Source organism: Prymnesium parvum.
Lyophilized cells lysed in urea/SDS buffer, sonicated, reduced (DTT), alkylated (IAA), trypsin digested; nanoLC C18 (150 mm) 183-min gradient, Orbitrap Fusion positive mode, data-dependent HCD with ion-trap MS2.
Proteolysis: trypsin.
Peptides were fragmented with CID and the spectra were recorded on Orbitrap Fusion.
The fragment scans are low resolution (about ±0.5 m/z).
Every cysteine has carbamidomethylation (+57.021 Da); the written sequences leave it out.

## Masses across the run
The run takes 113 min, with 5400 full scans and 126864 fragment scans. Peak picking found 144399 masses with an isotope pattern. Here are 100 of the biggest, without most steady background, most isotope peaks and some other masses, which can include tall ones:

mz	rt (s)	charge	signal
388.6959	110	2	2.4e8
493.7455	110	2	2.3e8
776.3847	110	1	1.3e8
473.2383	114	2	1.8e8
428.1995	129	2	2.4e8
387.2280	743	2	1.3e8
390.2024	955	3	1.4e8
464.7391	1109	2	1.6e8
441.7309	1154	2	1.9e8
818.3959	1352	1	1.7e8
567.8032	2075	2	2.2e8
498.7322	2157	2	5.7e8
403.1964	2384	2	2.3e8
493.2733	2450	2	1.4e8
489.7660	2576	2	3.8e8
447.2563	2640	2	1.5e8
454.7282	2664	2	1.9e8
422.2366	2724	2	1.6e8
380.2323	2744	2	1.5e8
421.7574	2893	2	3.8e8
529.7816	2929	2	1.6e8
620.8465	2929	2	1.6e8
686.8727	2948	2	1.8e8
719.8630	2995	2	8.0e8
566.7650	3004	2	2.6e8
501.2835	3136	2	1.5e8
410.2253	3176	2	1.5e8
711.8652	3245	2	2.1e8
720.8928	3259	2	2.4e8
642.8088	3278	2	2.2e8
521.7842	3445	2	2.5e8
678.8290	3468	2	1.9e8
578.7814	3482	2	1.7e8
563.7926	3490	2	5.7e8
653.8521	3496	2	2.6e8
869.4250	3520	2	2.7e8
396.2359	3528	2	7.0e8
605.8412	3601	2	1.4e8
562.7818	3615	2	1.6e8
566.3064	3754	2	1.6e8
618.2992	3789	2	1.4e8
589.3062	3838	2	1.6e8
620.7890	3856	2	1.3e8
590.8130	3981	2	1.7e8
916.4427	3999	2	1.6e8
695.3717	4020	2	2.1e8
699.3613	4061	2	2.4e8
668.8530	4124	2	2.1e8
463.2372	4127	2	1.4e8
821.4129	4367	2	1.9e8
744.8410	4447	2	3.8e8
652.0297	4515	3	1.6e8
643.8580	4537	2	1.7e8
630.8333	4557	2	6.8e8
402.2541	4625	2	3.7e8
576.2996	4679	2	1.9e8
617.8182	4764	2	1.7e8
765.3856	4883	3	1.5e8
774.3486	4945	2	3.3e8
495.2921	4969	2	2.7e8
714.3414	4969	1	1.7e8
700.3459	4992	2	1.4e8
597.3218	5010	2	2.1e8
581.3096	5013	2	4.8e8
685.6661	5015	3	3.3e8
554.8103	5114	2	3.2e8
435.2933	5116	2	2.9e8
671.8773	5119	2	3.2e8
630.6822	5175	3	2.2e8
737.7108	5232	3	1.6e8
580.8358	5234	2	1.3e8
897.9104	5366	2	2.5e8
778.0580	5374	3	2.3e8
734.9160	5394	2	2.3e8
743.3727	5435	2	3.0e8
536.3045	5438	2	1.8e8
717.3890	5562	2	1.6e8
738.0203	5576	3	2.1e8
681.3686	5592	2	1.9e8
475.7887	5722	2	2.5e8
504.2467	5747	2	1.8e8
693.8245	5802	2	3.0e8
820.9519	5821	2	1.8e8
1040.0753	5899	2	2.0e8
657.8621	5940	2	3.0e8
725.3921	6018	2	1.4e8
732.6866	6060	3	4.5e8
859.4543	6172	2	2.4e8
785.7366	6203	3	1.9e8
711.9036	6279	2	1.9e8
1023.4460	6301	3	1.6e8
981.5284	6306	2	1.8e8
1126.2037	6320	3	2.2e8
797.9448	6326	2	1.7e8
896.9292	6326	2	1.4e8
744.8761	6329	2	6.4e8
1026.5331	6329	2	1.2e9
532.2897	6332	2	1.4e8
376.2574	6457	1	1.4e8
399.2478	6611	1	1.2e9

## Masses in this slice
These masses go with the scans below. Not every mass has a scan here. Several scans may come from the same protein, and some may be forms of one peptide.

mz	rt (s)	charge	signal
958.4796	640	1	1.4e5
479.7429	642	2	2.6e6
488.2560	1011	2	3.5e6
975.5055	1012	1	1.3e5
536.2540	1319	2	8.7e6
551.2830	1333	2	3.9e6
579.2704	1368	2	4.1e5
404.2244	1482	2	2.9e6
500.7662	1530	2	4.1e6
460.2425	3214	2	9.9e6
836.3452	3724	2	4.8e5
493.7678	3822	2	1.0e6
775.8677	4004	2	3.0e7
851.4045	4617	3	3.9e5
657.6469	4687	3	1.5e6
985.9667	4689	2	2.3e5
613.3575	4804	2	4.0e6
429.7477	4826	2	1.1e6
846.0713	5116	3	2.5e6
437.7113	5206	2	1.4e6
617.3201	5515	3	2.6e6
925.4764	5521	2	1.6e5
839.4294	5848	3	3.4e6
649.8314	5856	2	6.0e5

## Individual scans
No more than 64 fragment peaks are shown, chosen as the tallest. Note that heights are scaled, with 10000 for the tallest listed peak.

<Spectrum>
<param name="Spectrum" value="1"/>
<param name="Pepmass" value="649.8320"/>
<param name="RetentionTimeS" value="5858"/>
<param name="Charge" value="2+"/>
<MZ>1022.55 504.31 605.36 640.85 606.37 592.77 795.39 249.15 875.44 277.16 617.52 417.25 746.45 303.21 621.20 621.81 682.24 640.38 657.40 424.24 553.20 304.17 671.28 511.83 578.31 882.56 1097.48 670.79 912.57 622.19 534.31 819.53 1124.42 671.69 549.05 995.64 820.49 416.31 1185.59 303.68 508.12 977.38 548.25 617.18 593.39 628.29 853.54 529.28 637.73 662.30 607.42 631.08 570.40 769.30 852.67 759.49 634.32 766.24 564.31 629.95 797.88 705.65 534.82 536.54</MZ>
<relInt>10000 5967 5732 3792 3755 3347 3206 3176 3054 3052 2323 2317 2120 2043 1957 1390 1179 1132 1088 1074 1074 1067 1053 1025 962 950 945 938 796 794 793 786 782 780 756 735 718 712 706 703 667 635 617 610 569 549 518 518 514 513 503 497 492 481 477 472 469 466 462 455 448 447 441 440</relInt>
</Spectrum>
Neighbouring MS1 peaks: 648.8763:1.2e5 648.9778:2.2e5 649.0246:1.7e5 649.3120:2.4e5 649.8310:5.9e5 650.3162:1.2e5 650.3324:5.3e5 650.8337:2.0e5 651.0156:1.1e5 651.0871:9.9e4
Candidates, best first:
  LYFEELSLER, probability 99%
From: Carbamoyl-phosphate synthase small subunit N-terminal domain-containing protein (AB1Y20_019222, A0AB34JTR3)
Labelled peaks: 249.15 (a2), 277.16 (b2), 304.17 (y2), 417.25 (y3), 424.24 (b3), 504.31 (y4), 511.83 (y8²⁺), 553.20 (b4), 593.39 (y9²⁺), 617.52 (y5), 640.85 (p-H2O²⁺), 682.24 (b5), 746.45 (y6), 795.39 (b6), 875.44 (y7), 882.56 (b7), 995.64 (b8), 1022.55 (y8), 1124.42 (b9), 1185.59 (y9)

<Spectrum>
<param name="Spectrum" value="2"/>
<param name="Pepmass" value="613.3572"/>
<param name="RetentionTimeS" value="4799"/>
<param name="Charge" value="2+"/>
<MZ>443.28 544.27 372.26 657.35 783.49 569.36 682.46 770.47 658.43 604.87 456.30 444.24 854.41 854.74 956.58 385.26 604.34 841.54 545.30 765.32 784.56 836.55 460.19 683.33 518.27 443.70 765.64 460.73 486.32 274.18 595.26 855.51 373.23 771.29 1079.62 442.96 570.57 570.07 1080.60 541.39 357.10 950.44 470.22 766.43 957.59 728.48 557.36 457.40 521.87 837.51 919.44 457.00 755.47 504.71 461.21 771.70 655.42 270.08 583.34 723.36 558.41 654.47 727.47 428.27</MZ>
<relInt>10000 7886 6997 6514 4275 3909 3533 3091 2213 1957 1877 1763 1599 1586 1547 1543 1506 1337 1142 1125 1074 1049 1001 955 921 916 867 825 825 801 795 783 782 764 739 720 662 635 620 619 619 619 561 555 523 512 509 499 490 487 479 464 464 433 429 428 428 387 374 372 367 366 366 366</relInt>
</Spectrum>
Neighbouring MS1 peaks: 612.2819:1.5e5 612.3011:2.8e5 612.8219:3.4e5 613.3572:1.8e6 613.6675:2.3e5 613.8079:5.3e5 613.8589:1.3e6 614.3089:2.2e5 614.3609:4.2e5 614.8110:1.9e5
Candidates, best first:
  LGVDALITAPQK, probability 99%
From: alanine--glyoxylate transaminase (AB1Y20_022854, A0AB34JE10)
Labelled peaks: 270.08 (b3), 372.26 (y3), 373.23 (y3+i), 385.26 (b4), 428.27 (a5), 443.28 (y4), 456.30 (b5), 541.39 (a6), 544.27 (y5), 545.30 (y5+i), 569.36 (b6), 604.34 (p-H2O²⁺), 654.47 (a7), 657.35 (y6), 658.43 (y6+i), 682.46 (b7), 683.33 (b7+i), 755.47 (a8), 770.47 (y7), 771.29 (y7+i), 783.49 (b8), 784.56 (b8+i), 836.55 (b9-H2O), 837.51 (b9-H2O+i), 841.54 (y8), 854.41 (b9), 956.58 (y9), 957.59 (y9+i), 1079.62 (b11), 1080.60 (b11+i)

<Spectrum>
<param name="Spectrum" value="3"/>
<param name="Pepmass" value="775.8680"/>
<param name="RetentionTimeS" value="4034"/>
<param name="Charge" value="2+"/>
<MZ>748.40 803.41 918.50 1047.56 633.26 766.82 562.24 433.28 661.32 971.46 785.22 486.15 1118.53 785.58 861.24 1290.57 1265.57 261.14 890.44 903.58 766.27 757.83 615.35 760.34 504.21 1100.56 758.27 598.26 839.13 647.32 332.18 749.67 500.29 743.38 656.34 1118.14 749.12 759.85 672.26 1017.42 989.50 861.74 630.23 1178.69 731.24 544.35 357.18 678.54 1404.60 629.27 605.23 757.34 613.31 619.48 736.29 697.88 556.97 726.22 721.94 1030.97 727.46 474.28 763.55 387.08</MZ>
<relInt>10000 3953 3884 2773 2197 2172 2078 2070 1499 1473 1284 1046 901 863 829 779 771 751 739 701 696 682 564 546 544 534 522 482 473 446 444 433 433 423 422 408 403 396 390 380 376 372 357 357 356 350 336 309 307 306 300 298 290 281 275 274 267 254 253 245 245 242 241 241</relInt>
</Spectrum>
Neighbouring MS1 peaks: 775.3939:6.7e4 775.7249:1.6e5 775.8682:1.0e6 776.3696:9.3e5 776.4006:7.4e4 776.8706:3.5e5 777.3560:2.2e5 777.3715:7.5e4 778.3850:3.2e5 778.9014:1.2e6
Candidates, best first: unassigned

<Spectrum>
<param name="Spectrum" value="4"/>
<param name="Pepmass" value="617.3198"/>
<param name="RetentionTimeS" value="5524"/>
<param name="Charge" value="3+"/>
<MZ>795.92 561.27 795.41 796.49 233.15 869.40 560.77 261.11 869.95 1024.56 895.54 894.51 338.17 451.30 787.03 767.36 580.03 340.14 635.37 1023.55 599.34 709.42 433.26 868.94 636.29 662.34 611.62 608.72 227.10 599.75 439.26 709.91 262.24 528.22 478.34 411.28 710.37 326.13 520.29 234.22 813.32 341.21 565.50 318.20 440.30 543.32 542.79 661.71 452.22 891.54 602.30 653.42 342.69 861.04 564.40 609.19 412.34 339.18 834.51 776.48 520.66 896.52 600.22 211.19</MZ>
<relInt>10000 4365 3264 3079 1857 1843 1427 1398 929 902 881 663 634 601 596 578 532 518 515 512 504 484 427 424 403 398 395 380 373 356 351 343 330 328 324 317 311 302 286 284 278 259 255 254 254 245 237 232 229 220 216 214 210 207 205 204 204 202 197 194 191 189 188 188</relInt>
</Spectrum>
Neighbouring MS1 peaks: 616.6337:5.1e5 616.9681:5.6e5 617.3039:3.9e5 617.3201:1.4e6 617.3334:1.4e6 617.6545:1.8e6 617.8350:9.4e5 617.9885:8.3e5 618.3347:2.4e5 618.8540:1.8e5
Candidates, best first:
  IFGDGYLESALRPAANR, probability 99%
From: PH domain-containing protein (AB1Y20_004826, A0AB34IZV7)
Labelled peaks: 233.15 (a2), 261.11 (b2), 318.20 (b3), 433.26 (b4), 478.34 (y9²⁺), 528.22 (y5), 635.37 (b6-H2O), 653.42 (b6), 709.42 (y13²⁺), 795.41 (y15²⁺), 869.40 (y16²⁺), 895.54 (b8), 896.52 (b8+i)

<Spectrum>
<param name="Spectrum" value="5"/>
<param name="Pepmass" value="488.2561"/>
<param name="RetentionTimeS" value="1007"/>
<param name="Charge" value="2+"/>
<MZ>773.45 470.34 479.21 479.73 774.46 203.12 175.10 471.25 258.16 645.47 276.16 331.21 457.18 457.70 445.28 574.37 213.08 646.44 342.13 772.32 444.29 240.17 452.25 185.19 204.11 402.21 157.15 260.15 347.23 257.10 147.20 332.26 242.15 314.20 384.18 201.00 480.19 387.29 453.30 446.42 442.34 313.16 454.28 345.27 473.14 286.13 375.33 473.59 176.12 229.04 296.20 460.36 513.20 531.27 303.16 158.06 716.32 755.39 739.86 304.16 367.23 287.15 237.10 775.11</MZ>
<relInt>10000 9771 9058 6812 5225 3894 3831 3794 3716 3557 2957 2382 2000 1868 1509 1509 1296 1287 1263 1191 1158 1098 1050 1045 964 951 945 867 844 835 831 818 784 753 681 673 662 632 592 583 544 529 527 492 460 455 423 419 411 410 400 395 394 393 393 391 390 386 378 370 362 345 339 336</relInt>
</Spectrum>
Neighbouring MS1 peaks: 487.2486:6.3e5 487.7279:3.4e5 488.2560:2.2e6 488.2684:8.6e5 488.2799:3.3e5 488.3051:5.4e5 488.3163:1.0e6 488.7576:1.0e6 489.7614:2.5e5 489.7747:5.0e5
Candidates, best first:
  TTGAAEIQGK, probability 99%
From: PH domain-containing protein (AB1Y20_004826, A0AB34IZV7)
Labelled peaks: 147.20 (y1), 175.10 (a2), 185.19 (b2-H2O), 203.12 (b2), 204.11 (y2), 242.15 (b3-H2O), 260.15 (b3), 303.16 (a4), 313.16 (b4-H2O), 331.21 (b4), 332.26 (y3), 384.18 (b5-H2O), 402.21 (b5), 445.28 (y4), 446.42 (y4+i), 479.21 (p-H2O²⁺), 513.20 (b6-H2O), 531.27 (b6), 574.37 (y5), 645.47 (y6), 646.44 (y6+i), 716.32 (y7), 772.32 (b8), 773.45 (y8), 774.46 (y8+i)

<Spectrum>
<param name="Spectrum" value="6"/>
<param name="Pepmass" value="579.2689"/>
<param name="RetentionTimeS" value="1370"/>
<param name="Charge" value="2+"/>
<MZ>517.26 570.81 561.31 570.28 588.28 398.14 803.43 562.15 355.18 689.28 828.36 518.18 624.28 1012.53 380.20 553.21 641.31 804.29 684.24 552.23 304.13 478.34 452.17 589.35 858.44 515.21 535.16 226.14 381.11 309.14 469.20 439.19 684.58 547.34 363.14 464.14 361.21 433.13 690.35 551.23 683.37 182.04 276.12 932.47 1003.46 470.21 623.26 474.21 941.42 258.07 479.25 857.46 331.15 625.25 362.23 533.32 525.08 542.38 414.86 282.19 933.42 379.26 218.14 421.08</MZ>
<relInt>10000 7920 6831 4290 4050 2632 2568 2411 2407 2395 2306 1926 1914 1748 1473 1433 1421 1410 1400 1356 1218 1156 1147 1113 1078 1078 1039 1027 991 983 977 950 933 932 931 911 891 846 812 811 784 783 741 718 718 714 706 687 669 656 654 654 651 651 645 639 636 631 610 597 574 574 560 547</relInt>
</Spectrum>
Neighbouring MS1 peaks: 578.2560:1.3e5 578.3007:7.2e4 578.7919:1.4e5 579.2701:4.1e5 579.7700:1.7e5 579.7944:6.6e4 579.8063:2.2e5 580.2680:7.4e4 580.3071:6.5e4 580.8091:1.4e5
Candidates, best first: unidentified

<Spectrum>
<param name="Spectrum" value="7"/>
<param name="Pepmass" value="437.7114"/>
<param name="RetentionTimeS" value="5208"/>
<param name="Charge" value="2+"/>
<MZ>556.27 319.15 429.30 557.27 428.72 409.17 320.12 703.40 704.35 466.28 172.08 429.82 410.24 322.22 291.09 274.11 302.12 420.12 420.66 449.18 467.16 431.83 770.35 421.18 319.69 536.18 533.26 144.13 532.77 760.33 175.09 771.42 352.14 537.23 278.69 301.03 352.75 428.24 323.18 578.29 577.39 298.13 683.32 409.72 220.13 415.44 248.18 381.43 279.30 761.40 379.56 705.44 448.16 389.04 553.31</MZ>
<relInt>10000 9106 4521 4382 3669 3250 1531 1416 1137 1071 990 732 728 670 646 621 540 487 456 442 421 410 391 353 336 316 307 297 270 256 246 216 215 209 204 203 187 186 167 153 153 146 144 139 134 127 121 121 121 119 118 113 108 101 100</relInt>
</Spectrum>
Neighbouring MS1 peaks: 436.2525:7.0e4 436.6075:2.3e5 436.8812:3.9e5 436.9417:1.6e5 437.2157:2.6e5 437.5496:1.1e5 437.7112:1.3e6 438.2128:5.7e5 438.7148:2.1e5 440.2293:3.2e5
Candidates, best first:
  NGFFSFR, probability 99%
From: alanine--glyoxylate transaminase (AB1Y20_022854, A0AB34JE10)
Labelled peaks: 144.13 (a2), 172.08 (b2), 175.09 (y1), 278.69 (y4²⁺), 291.09 (a3), 302.12 (b3-NH3), 319.15 (b3), 322.22 (y2), 352.14 (y5²⁺), 409.17 (y3), 428.72 (p-H2O²⁺), 449.18 (b4-NH3), 466.28 (b4), 467.16 (b4+i), 536.18 (b5-NH3), 556.27 (y4), 557.27 (y4+i), 703.40 (y5), 760.33 (y6), 761.40 (y6+i)

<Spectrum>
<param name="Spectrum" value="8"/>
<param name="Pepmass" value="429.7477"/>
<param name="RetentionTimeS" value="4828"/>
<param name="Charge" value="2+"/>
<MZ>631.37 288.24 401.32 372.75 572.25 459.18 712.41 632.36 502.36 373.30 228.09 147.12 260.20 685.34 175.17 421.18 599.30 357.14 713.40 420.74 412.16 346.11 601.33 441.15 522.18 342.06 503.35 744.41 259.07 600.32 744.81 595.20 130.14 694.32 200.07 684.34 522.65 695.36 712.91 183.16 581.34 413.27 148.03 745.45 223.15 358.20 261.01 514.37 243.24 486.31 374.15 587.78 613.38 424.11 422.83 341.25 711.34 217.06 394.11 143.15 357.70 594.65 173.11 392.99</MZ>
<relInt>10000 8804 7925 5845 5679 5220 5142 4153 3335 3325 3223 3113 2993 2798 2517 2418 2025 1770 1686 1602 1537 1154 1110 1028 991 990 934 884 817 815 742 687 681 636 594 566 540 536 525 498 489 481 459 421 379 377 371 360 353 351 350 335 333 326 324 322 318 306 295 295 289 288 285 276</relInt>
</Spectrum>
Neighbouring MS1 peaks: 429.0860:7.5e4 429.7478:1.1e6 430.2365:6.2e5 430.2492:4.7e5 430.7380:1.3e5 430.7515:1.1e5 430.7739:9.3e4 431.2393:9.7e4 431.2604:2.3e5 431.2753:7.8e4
Candidates, best first:
  GGLEELLK, probability 98%
From: PH domain-containing protein (AB1Y20_004826, A0AB34IZV7)
Labelled peaks: 130.14 (y1-NH3), 147.12 (y1), 200.07 (a3), 228.09 (b3), 260.20 (y2), 357.14 (b4), 372.75 (y6²⁺), 373.30 (y3), 374.15 (y3+i), 401.32 (y7²⁺), 420.74 (p-H2O²⁺), 486.31 (b5), 502.36 (y4), 503.35 (y4+i), 581.34 (b6-H2O), 599.30 (b6), 600.32 (b6+i), 613.38 (y5-H2O), 631.37 (y5), 632.36 (y5+i), 694.32 (b7-H2O), 712.41 (b7), 744.41 (y6)

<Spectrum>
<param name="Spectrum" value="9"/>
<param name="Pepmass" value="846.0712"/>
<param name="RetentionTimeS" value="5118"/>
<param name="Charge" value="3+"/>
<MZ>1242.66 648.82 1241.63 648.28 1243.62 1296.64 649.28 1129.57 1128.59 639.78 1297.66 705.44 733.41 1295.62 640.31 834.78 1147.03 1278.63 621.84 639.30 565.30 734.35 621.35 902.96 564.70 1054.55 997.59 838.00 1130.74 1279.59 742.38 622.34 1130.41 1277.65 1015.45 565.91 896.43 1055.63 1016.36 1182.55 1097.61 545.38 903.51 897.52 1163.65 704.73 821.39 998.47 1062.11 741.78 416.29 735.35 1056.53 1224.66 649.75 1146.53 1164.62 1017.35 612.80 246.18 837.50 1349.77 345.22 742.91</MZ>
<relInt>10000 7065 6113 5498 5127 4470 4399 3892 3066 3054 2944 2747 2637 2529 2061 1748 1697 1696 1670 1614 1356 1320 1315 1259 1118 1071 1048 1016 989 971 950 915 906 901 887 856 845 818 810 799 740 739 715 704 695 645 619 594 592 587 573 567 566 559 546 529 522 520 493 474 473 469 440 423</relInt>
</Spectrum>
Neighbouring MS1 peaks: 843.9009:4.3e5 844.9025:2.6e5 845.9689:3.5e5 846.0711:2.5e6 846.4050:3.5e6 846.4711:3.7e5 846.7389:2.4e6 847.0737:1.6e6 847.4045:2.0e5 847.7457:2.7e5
Candidates, best first:
  ETYNAEHAVIIPGSGTYGMEAVAR, probability 90%
From: alanine--glyoxylate transaminase (AB1Y20_022854, A0AB34JE10)
Labelled peaks: 246.18 (y2), 345.22 (y3), 416.29 (y4), 545.38 (y5), 564.70 (b10²⁺), 621.35 (b11²⁺), 639.30 (y13-H2O²⁺), 648.28 (y13²⁺), 704.73 (y14²⁺), 733.41 (y7), 734.35 (y7+i), 741.78 (b14²⁺), 837.50 (y17-H2O²⁺), 896.43 (y8), 997.59 (y9), 1015.45 (b9), 1054.55 (y10), 1055.63 (y10+i), 1128.59 (b10), 1224.66 (b11-NH3), 1241.63 (b11), 1277.65 (y13-H2O), 1278.63 (y13-NH3), 1279.59 (y13-NH3+i), 1295.62 (y13)

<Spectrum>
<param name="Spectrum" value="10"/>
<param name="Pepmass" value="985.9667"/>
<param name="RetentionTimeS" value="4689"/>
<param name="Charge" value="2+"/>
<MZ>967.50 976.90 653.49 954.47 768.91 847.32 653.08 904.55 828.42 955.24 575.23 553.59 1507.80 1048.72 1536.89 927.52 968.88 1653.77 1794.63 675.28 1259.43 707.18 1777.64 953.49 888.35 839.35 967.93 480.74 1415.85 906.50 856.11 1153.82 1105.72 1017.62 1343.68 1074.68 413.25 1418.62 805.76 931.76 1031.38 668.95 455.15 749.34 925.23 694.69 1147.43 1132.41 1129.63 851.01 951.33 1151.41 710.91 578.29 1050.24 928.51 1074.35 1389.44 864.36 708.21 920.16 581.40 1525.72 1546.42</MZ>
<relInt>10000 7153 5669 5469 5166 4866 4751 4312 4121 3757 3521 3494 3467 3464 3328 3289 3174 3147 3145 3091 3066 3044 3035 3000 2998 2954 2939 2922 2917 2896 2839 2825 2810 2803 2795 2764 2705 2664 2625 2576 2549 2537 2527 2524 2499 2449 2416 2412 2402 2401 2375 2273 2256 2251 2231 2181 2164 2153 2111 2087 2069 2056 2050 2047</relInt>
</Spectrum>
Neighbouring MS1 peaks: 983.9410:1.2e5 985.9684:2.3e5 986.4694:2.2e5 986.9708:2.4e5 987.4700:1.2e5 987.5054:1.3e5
Candidates, best first:
  DAMKETYDLGLETTQQK, probability 99%
From: alanine--glyoxylate transaminase (AB1Y20_022854, A0AB34JE10)
Labelled peaks: 575.23 (b5), 839.35 (b7), 847.32 (y7), 904.55 (y8), 954.47 (b8), 976.90 (p-H2O²⁺), 1017.62 (y9), 1132.41 (y10), 1525.72 (y13), 1653.77 (y14)

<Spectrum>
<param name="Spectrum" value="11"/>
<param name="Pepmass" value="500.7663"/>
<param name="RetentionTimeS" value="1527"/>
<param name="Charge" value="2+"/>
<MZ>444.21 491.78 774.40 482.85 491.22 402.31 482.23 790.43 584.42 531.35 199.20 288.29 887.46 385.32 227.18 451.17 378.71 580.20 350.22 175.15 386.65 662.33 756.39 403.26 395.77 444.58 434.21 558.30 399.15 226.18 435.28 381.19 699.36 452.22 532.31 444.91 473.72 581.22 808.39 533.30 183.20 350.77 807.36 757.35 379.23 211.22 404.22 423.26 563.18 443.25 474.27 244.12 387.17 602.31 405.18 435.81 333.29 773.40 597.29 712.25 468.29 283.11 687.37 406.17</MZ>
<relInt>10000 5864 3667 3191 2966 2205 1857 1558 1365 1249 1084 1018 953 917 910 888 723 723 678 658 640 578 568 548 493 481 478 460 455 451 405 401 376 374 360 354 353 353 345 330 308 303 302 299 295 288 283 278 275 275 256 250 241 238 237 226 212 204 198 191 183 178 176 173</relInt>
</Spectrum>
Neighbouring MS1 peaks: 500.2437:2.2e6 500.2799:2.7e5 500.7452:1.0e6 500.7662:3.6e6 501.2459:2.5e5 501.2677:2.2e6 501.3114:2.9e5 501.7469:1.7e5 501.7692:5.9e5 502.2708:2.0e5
Candidates, best first:
  IPQEEASVK, probability 90%
From: PH domain-containing protein (AB1Y20_004826, A0AB34IZV7)
Labelled peaks: 183.20 (a2), 211.22 (b2), 333.29 (y3), 444.21 (y8²⁺), 451.17 (b4-NH3), 452.22 (b4-NH3+i), 468.29 (b4), 491.78 (p-H2O²⁺), 580.20 (b5-NH3), 581.22 (b5-NH3+i), 597.29 (b5), 662.33 (y6), 773.40 (y7-NH3), 790.43 (y7), 887.46 (y8)

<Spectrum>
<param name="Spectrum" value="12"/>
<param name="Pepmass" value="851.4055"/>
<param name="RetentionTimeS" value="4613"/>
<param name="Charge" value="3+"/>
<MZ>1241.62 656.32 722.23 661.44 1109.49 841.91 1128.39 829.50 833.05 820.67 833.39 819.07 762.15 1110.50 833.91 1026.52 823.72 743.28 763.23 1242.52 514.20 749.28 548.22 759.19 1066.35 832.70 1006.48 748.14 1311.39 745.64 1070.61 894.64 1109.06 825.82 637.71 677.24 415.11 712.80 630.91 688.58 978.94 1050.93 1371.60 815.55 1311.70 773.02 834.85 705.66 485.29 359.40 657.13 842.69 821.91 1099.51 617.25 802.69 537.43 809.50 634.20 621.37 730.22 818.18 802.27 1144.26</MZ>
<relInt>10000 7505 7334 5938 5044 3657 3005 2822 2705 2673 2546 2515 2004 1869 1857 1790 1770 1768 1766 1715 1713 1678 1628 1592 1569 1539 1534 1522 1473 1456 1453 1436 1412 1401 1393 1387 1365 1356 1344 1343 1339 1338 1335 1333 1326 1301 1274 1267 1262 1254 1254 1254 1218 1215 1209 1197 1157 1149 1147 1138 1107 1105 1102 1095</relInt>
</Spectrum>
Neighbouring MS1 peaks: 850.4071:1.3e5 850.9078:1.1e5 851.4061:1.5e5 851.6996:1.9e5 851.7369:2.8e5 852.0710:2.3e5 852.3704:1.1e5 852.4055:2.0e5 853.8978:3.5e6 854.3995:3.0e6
Relative to scan 9, this peptide measures about 16.00 Da heavier. The peaks in common include scan 9's b10, b11 and b11²⁺. Shifted by that mass, divided by the ion's charge: that scan's y7 to 749.28, y10 to 1070.61, y13 to 1311.39, y13²⁺ to 656.32, y14²⁺ to 712.80.
Candidates, best first:
  ETYNAEHAVIIPGSGTYGM[+15.9949]EAVAR, probability 85%
From: alanine--glyoxylate transaminase (AB1Y20_022854, A0AB34JE10)
Labelled peaks: 621.37 (b11²⁺), 656.32 (y13²⁺), 712.80 (y14²⁺), 749.28 (y7), 819.07 (y16²⁺), 1070.61 (y10), 1128.39 (b10), 1241.62 (b11), 1242.52 (b11+i), 1311.39 (y13)

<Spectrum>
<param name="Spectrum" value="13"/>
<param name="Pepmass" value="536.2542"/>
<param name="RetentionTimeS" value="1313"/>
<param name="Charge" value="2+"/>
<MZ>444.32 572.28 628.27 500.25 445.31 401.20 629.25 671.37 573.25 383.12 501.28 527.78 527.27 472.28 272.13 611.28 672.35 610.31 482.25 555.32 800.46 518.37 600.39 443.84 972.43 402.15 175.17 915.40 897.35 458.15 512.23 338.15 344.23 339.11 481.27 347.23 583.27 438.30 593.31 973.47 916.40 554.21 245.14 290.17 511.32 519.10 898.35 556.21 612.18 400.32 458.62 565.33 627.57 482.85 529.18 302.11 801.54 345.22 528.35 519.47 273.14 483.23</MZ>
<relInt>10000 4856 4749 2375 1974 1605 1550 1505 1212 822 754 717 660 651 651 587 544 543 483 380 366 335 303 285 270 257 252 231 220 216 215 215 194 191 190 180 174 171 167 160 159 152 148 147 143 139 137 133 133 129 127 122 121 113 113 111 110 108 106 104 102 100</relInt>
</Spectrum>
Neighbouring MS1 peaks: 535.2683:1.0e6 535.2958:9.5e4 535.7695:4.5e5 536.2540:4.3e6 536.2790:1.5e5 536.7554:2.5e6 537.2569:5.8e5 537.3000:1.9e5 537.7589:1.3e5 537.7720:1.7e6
Candidates, best first:
  VGDEVQPGDR, probability 99%
From: Lipoyl-binding domain-containing protein (AB1Y20_006691, A0AB34J1H3)
Labelled peaks: 175.17 (y1), 383.12 (b4-H2O), 401.20 (b4), 402.15 (b4+i), 444.32 (y4), 445.31 (y4+i), 458.15 (y8²⁺), 472.28 (a5), 482.25 (b5-H2O), 500.25 (b5), 501.28 (b5+i), 527.27 (p-H2O²⁺), 555.32 (y5-NH3), 556.21 (y5-NH3+i), 572.28 (y5), 573.25 (y5+i), 600.39 (a6), 610.31 (b6-H2O), 611.28 (b6-NH3), 612.18 (b6-NH3+i), 628.27 (b6), 629.25 (b6+i), 671.37 (y6), 672.35 (y6+i), 800.46 (y7), 801.54 (y7+i), 915.40 (y8), 916.40 (y8+i), 972.43 (y9), 973.47 (y9+i)

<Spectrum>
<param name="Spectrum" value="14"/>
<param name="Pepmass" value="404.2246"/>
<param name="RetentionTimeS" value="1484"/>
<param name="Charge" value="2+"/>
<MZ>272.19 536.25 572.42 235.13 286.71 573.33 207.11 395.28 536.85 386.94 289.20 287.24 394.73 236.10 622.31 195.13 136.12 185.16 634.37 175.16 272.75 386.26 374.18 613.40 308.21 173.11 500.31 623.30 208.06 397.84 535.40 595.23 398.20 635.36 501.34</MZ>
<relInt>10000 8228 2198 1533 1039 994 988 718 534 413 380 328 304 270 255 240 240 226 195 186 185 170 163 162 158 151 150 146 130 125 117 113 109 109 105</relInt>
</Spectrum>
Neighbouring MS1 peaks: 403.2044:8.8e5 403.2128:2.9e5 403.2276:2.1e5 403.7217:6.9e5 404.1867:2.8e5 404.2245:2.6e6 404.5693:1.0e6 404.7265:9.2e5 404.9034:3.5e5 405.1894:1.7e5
Candidates, best first:
  GHLLDPR, probability 95%
From: Carbamoyl-phosphate synthase small subunit N-terminal domain-containing protein (AB1Y20_019222, A0AB34JTR3)
Labelled peaks: 195.13 (b2), 272.19 (y2), 395.28 (p-H2O²⁺), 536.25 (b5)

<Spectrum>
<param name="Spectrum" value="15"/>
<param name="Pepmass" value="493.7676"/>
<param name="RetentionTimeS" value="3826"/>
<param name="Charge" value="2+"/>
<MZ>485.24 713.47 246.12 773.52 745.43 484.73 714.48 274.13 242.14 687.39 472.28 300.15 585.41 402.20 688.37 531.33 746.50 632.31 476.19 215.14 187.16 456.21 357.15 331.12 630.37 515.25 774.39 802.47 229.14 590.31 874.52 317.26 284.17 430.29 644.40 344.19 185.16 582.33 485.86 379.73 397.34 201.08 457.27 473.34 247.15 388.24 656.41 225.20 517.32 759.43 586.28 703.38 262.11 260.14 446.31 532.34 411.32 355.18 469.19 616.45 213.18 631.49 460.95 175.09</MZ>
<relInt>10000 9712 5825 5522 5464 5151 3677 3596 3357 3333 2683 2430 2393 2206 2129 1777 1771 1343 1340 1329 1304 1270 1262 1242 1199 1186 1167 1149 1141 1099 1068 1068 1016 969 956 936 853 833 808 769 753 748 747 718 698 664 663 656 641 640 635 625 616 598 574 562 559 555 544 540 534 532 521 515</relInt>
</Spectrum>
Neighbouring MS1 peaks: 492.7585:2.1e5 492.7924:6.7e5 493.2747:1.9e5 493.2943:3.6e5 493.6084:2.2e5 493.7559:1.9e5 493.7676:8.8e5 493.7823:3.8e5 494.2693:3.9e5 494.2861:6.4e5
Candidates, best first:
  CLGALPIDK, probability 65%
From: PH domain-containing protein (AB1Y20_004826, A0AB34IZV7), if the peptide is right
Labelled peaks: 246.12 (a2), 262.11 (y2), 274.13 (b2), 331.12 (b3), 357.15 (y7²⁺ or y3-H2O), 402.20 (b4), 472.28 (y4), 473.34 (y4+i), 485.24 (p-H2O²⁺), 515.25 (b5), 585.41 (y5), 586.28 (y5+i), 656.41 (y6), 713.47 (y7), 714.48 (y7+i)

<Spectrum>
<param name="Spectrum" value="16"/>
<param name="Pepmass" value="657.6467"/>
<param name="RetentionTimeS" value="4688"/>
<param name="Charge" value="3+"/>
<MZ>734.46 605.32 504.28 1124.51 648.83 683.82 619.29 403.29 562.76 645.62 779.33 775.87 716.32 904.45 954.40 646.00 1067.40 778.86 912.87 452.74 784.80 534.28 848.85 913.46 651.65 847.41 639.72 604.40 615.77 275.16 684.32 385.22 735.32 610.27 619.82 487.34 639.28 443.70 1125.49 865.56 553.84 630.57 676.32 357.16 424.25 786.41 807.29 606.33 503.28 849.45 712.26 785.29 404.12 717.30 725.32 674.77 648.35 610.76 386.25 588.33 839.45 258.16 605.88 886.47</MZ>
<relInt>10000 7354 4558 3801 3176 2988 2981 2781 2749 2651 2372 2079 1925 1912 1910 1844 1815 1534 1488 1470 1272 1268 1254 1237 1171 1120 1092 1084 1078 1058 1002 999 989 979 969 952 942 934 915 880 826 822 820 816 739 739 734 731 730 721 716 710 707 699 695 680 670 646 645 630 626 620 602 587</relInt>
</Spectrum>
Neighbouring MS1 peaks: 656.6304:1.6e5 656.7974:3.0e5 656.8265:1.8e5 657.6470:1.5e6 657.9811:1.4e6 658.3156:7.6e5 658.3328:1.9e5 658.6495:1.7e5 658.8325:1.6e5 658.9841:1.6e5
Same neutral mass as scan 10, at another charge and at about the same time. Shared peaks include that scan's b7, b8, y7 and y8.
Candidates, best first:
  DAMKETYDLGLETTQQK, probability 99%
From: alanine--glyoxylate transaminase (AB1Y20_022854, A0AB34JE10)
Labelled peaks: 258.16 (y2-NH3), 275.16 (y2), 385.22 (y3-H2O), 403.29 (y3), 404.12 (y3+i), 424.25 (y7²⁺), 452.74 (y8²⁺), 504.28 (y4), 534.28 (b9²⁺), 553.84 (b10-H2O²⁺), 562.76 (b10²⁺), 588.33 (y5-NH3), 605.32 (y5), 610.27 (b11-H2O²⁺), 619.29 (b11²⁺), 651.65 (p-H2O³⁺), 674.77 (b12-H2O²⁺), 676.32 (b6), 683.82 (b12²⁺), 716.32 (y6-H2O), 725.32 (b13-H2O²⁺), 734.46 (y6 or b13²⁺), 775.87 (b14-H2O²⁺), 784.80 (b14²⁺), 839.45 (b7), 847.41 (y7), 848.85 (b15²⁺), 886.47 (y8-H2O), 904.45 (y8), 912.87 (b16²⁺), 954.40 (b8), 1067.40 (b9), 1124.51 (b10), 1125.49 (b10+i)

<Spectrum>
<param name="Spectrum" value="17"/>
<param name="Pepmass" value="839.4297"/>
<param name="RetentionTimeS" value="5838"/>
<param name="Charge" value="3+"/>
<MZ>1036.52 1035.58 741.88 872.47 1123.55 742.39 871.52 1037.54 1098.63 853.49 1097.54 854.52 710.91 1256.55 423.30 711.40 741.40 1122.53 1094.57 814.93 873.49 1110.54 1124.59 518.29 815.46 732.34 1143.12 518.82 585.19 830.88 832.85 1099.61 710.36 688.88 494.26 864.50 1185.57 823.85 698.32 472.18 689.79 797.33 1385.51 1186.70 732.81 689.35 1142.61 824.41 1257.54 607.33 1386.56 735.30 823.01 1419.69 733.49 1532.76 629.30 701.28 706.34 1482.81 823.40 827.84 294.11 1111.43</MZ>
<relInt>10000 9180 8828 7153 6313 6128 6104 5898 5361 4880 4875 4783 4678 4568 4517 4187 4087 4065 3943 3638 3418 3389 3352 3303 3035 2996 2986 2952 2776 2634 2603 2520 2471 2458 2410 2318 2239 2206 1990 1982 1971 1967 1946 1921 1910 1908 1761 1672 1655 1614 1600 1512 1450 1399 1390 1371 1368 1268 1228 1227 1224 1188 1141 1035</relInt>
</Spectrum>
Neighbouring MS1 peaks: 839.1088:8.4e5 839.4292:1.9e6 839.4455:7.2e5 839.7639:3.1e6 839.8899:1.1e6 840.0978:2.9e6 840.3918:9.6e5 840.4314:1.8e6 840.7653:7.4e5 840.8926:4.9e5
Candidates, best first:
  AYPAHTVLPFPSLSPTMTSGNISK, probability 90%
From: Lipoyl-binding domain-containing protein (AB1Y20_006691, A0AB34J1H3)
Labelled peaks: 518.29 (y5), 688.88 (b13-H2O²⁺), 698.32 (b13²⁺), 706.34 (y7), 710.36 (y14²⁺), 732.34 (b14-H2O²⁺), 741.88 (b14²⁺), 823.40 (y16-H2O²⁺), 832.85 (y16²⁺), 853.49 (b8), 1035.58 (y10), 1097.54 (b10), 1122.53 (y11), 1185.57 (b23²⁺), 1419.69 (y14)

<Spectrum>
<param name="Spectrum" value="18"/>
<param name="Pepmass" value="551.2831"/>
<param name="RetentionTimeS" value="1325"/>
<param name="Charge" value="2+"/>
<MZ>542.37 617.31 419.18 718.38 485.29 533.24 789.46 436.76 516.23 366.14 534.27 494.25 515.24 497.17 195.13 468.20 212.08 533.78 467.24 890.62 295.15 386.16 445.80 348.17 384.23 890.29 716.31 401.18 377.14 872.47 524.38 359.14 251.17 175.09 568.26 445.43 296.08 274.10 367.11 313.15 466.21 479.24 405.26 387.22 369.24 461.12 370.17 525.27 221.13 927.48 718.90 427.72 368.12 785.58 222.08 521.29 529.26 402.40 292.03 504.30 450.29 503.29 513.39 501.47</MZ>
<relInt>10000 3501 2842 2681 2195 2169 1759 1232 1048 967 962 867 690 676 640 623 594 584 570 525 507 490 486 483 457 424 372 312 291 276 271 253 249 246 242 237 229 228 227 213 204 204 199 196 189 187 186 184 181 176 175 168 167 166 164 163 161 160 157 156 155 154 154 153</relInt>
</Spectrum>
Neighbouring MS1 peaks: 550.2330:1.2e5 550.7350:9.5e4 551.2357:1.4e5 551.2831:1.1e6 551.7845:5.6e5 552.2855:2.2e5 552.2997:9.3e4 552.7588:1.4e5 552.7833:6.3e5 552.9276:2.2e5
Candidates, best first:
  NPTATTNNLR, probability 99%
From: alanine--glyoxylate transaminase (AB1Y20_022854, A0AB34JE10)
Labelled peaks: 175.09 (y1), 195.13 (b2-NH3), 212.08 (b2), 295.15 (b3-H2O), 313.15 (b3), 366.14 (b4-H2O), 436.76 (y8-H2O²⁺), 445.80 (y8²⁺), 467.24 (b5-H2O), 468.20 (b5-NH3), 485.29 (b5), 494.25 (y9²⁺), 516.23 (y4), 542.37 (p-H2O²⁺), 568.26 (b6-H2O), 617.31 (y5), 718.38 (y6), 789.46 (y7), 872.47 (y8-H2O), 890.62 (y8), 927.48 (b9)

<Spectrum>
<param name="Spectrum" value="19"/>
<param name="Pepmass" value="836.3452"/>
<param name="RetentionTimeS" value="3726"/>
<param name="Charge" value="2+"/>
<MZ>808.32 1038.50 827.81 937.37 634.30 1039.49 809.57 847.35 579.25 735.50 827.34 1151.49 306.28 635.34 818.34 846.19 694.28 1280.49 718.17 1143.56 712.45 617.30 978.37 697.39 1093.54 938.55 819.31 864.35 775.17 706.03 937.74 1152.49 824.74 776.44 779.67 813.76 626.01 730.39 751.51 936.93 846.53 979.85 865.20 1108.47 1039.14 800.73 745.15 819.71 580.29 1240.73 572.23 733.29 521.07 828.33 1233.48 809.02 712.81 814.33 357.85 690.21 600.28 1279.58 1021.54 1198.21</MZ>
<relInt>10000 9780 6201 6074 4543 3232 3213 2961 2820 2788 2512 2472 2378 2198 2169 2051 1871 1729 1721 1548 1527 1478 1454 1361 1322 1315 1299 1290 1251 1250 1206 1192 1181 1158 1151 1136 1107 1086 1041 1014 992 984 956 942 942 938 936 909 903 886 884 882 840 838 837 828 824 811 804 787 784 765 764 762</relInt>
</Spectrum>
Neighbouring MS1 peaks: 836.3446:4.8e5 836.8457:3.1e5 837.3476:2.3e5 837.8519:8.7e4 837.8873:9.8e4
Candidates, best first:
  DYNQLTEGGDTGDMR, probability 99%
From: PH domain-containing protein (AB1Y20_004826, A0AB34IZV7)
Labelled peaks: 306.28 (y2), 521.07 (b4), 579.25 (y5), 580.29 (y5+i), 617.30 (b5-NH3), 634.30 (b5), 635.34 (b5+i), 694.28 (y6), 697.39 (y13²⁺), 733.29 (y7-H2O), 808.32 (y8), 827.81 (p-H2O²⁺), 847.35 (b7-NH3), 864.35 (b7), 937.37 (y9), 978.37 (b9), 1021.54 (y10-NH3), 1038.50 (y10), 1093.54 (b10), 1151.49 (y11), 1152.49 (y11+i), 1233.48 (b12-H2O), 1279.58 (y12)

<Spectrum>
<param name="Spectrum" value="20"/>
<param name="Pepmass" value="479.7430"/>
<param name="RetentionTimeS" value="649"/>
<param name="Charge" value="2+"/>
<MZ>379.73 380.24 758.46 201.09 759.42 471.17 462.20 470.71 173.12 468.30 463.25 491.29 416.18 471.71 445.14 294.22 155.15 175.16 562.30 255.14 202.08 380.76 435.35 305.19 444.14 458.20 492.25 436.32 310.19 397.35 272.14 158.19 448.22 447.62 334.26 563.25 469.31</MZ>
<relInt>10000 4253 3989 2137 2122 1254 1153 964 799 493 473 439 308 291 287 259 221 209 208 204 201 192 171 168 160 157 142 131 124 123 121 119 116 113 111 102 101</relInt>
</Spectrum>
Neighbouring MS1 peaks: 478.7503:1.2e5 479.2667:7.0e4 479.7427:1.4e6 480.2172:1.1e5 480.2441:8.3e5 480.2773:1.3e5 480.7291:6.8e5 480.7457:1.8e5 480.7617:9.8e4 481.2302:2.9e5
Candidates, best first:
  AEPVAGEGTK, probability 99%
From: alanine--glyoxylate transaminase (AB1Y20_022854, A0AB34JE10)
Labelled peaks: 173.12 (a2), 201.09 (b2), 305.19 (y3), 379.73 (y8²⁺), 416.18 (y4-H2O), 468.30 (b5), 469.31 (b5+i), 470.71 (p-H2O²⁺), 491.29 (y5), 492.25 (y5+i), 562.30 (y6), 563.25 (y6+i), 758.46 (y8), 759.42 (y8+i)

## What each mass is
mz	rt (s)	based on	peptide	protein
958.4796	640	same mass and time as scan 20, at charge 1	AEPVAGEGTK	alanine--glyoxylate transaminase (A0AB34JE10)
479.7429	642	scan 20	AEPVAGEGTK	alanine--glyoxylate transaminase (A0AB34JE10)
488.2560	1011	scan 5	TTGAAEIQGK	PH domain-containing protein (A0AB34IZV7)
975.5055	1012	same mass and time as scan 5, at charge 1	TTGAAEIQGK	PH domain-containing protein (A0AB34IZV7)
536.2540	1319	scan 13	VGDEVQPGDR	Lipoyl-binding domain-containing protein (A0AB34J1H3)
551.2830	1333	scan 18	NPTATTNNLR	alanine--glyoxylate transaminase (A0AB34JE10)
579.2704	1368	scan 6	unknown	-
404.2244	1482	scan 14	GHLLDPR	Carbamoyl-phosphate synthase small subunit N-terminal domain-containing protein (A0AB34JTR3)
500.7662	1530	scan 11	IPQEEASVK	PH domain-containing protein (A0AB34IZV7)
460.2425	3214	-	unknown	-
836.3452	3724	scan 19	DYNQLTEGGDTGDMR	PH domain-containing protein (A0AB34IZV7)
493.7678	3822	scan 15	CLGALPIDK (uncertain)	PH domain-containing protein (A0AB34IZV7), if the peptide is right
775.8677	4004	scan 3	unknown	-
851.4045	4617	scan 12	ETYNAEHAVIIPGSGTYGM[+15.9949]EAVAR	alanine--glyoxylate transaminase (A0AB34JE10)
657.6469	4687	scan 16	DAMKETYDLGLETTQQK	alanine--glyoxylate transaminase (A0AB34JE10)
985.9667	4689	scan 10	DAMKETYDLGLETTQQK	alanine--glyoxylate transaminase (A0AB34JE10)
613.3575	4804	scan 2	LGVDALITAPQK	alanine--glyoxylate transaminase (A0AB34JE10)
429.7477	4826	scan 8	GGLEELLK	PH domain-containing protein (A0AB34IZV7)
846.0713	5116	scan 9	ETYNAEHAVIIPGSGTYGMEAVAR	alanine--glyoxylate transaminase (A0AB34JE10)
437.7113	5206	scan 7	NGFFSFR	alanine--glyoxylate transaminase (A0AB34JE10)
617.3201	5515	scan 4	IFGDGYLESALRPAANR	PH domain-containing protein (A0AB34IZV7)
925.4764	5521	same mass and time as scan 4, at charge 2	IFGDGYLESALRPAANR	PH domain-containing protein (A0AB34IZV7)
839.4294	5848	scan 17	AYPAHTVLPFPSLSPTMTSGNISK	Lipoyl-binding domain-containing protein (A0AB34J1H3)
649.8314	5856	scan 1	LYFEELSLER	Carbamoyl-phosphate synthase small subunit N-terminal domain-containing protein (A0AB34JTR3)

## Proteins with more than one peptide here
- Scans 1 and 14: 2 peptides of Carbamoyl-phosphate synthase small subunit N-terminal domain-containing protein (AB1Y20_019222, A0AB34JTR3). These scans cover residues 202-211 and 274-280 of its 287 residues.
- Scans 2, 7, 9, 10, 12, 16, 18 and 20: 6 peptides of alanine--glyoxylate transaminase (AB1Y20_022854, A0AB34JE10). These scans cover residues 84-107, 120-126, 145-154, 226-237, 301-317 and 398-407 of its 415 residues.
- Scans 4, 5, 8, 11 and 19: 5 peptides of PH domain-containing protein (AB1Y20_004826, A0AB34IZV7). These scans cover residues 148-157, 235-243, 254-270, 514-521 and 1009-1023 of its 1123 residues. Scan 15 may belong here too.
- Scans 13 and 17: 2 peptides of Lipoyl-binding domain-containing protein (AB1Y20_006691, A0AB34J1H3). These scans cover residues 17-40 and 45-54 of its 178 residues.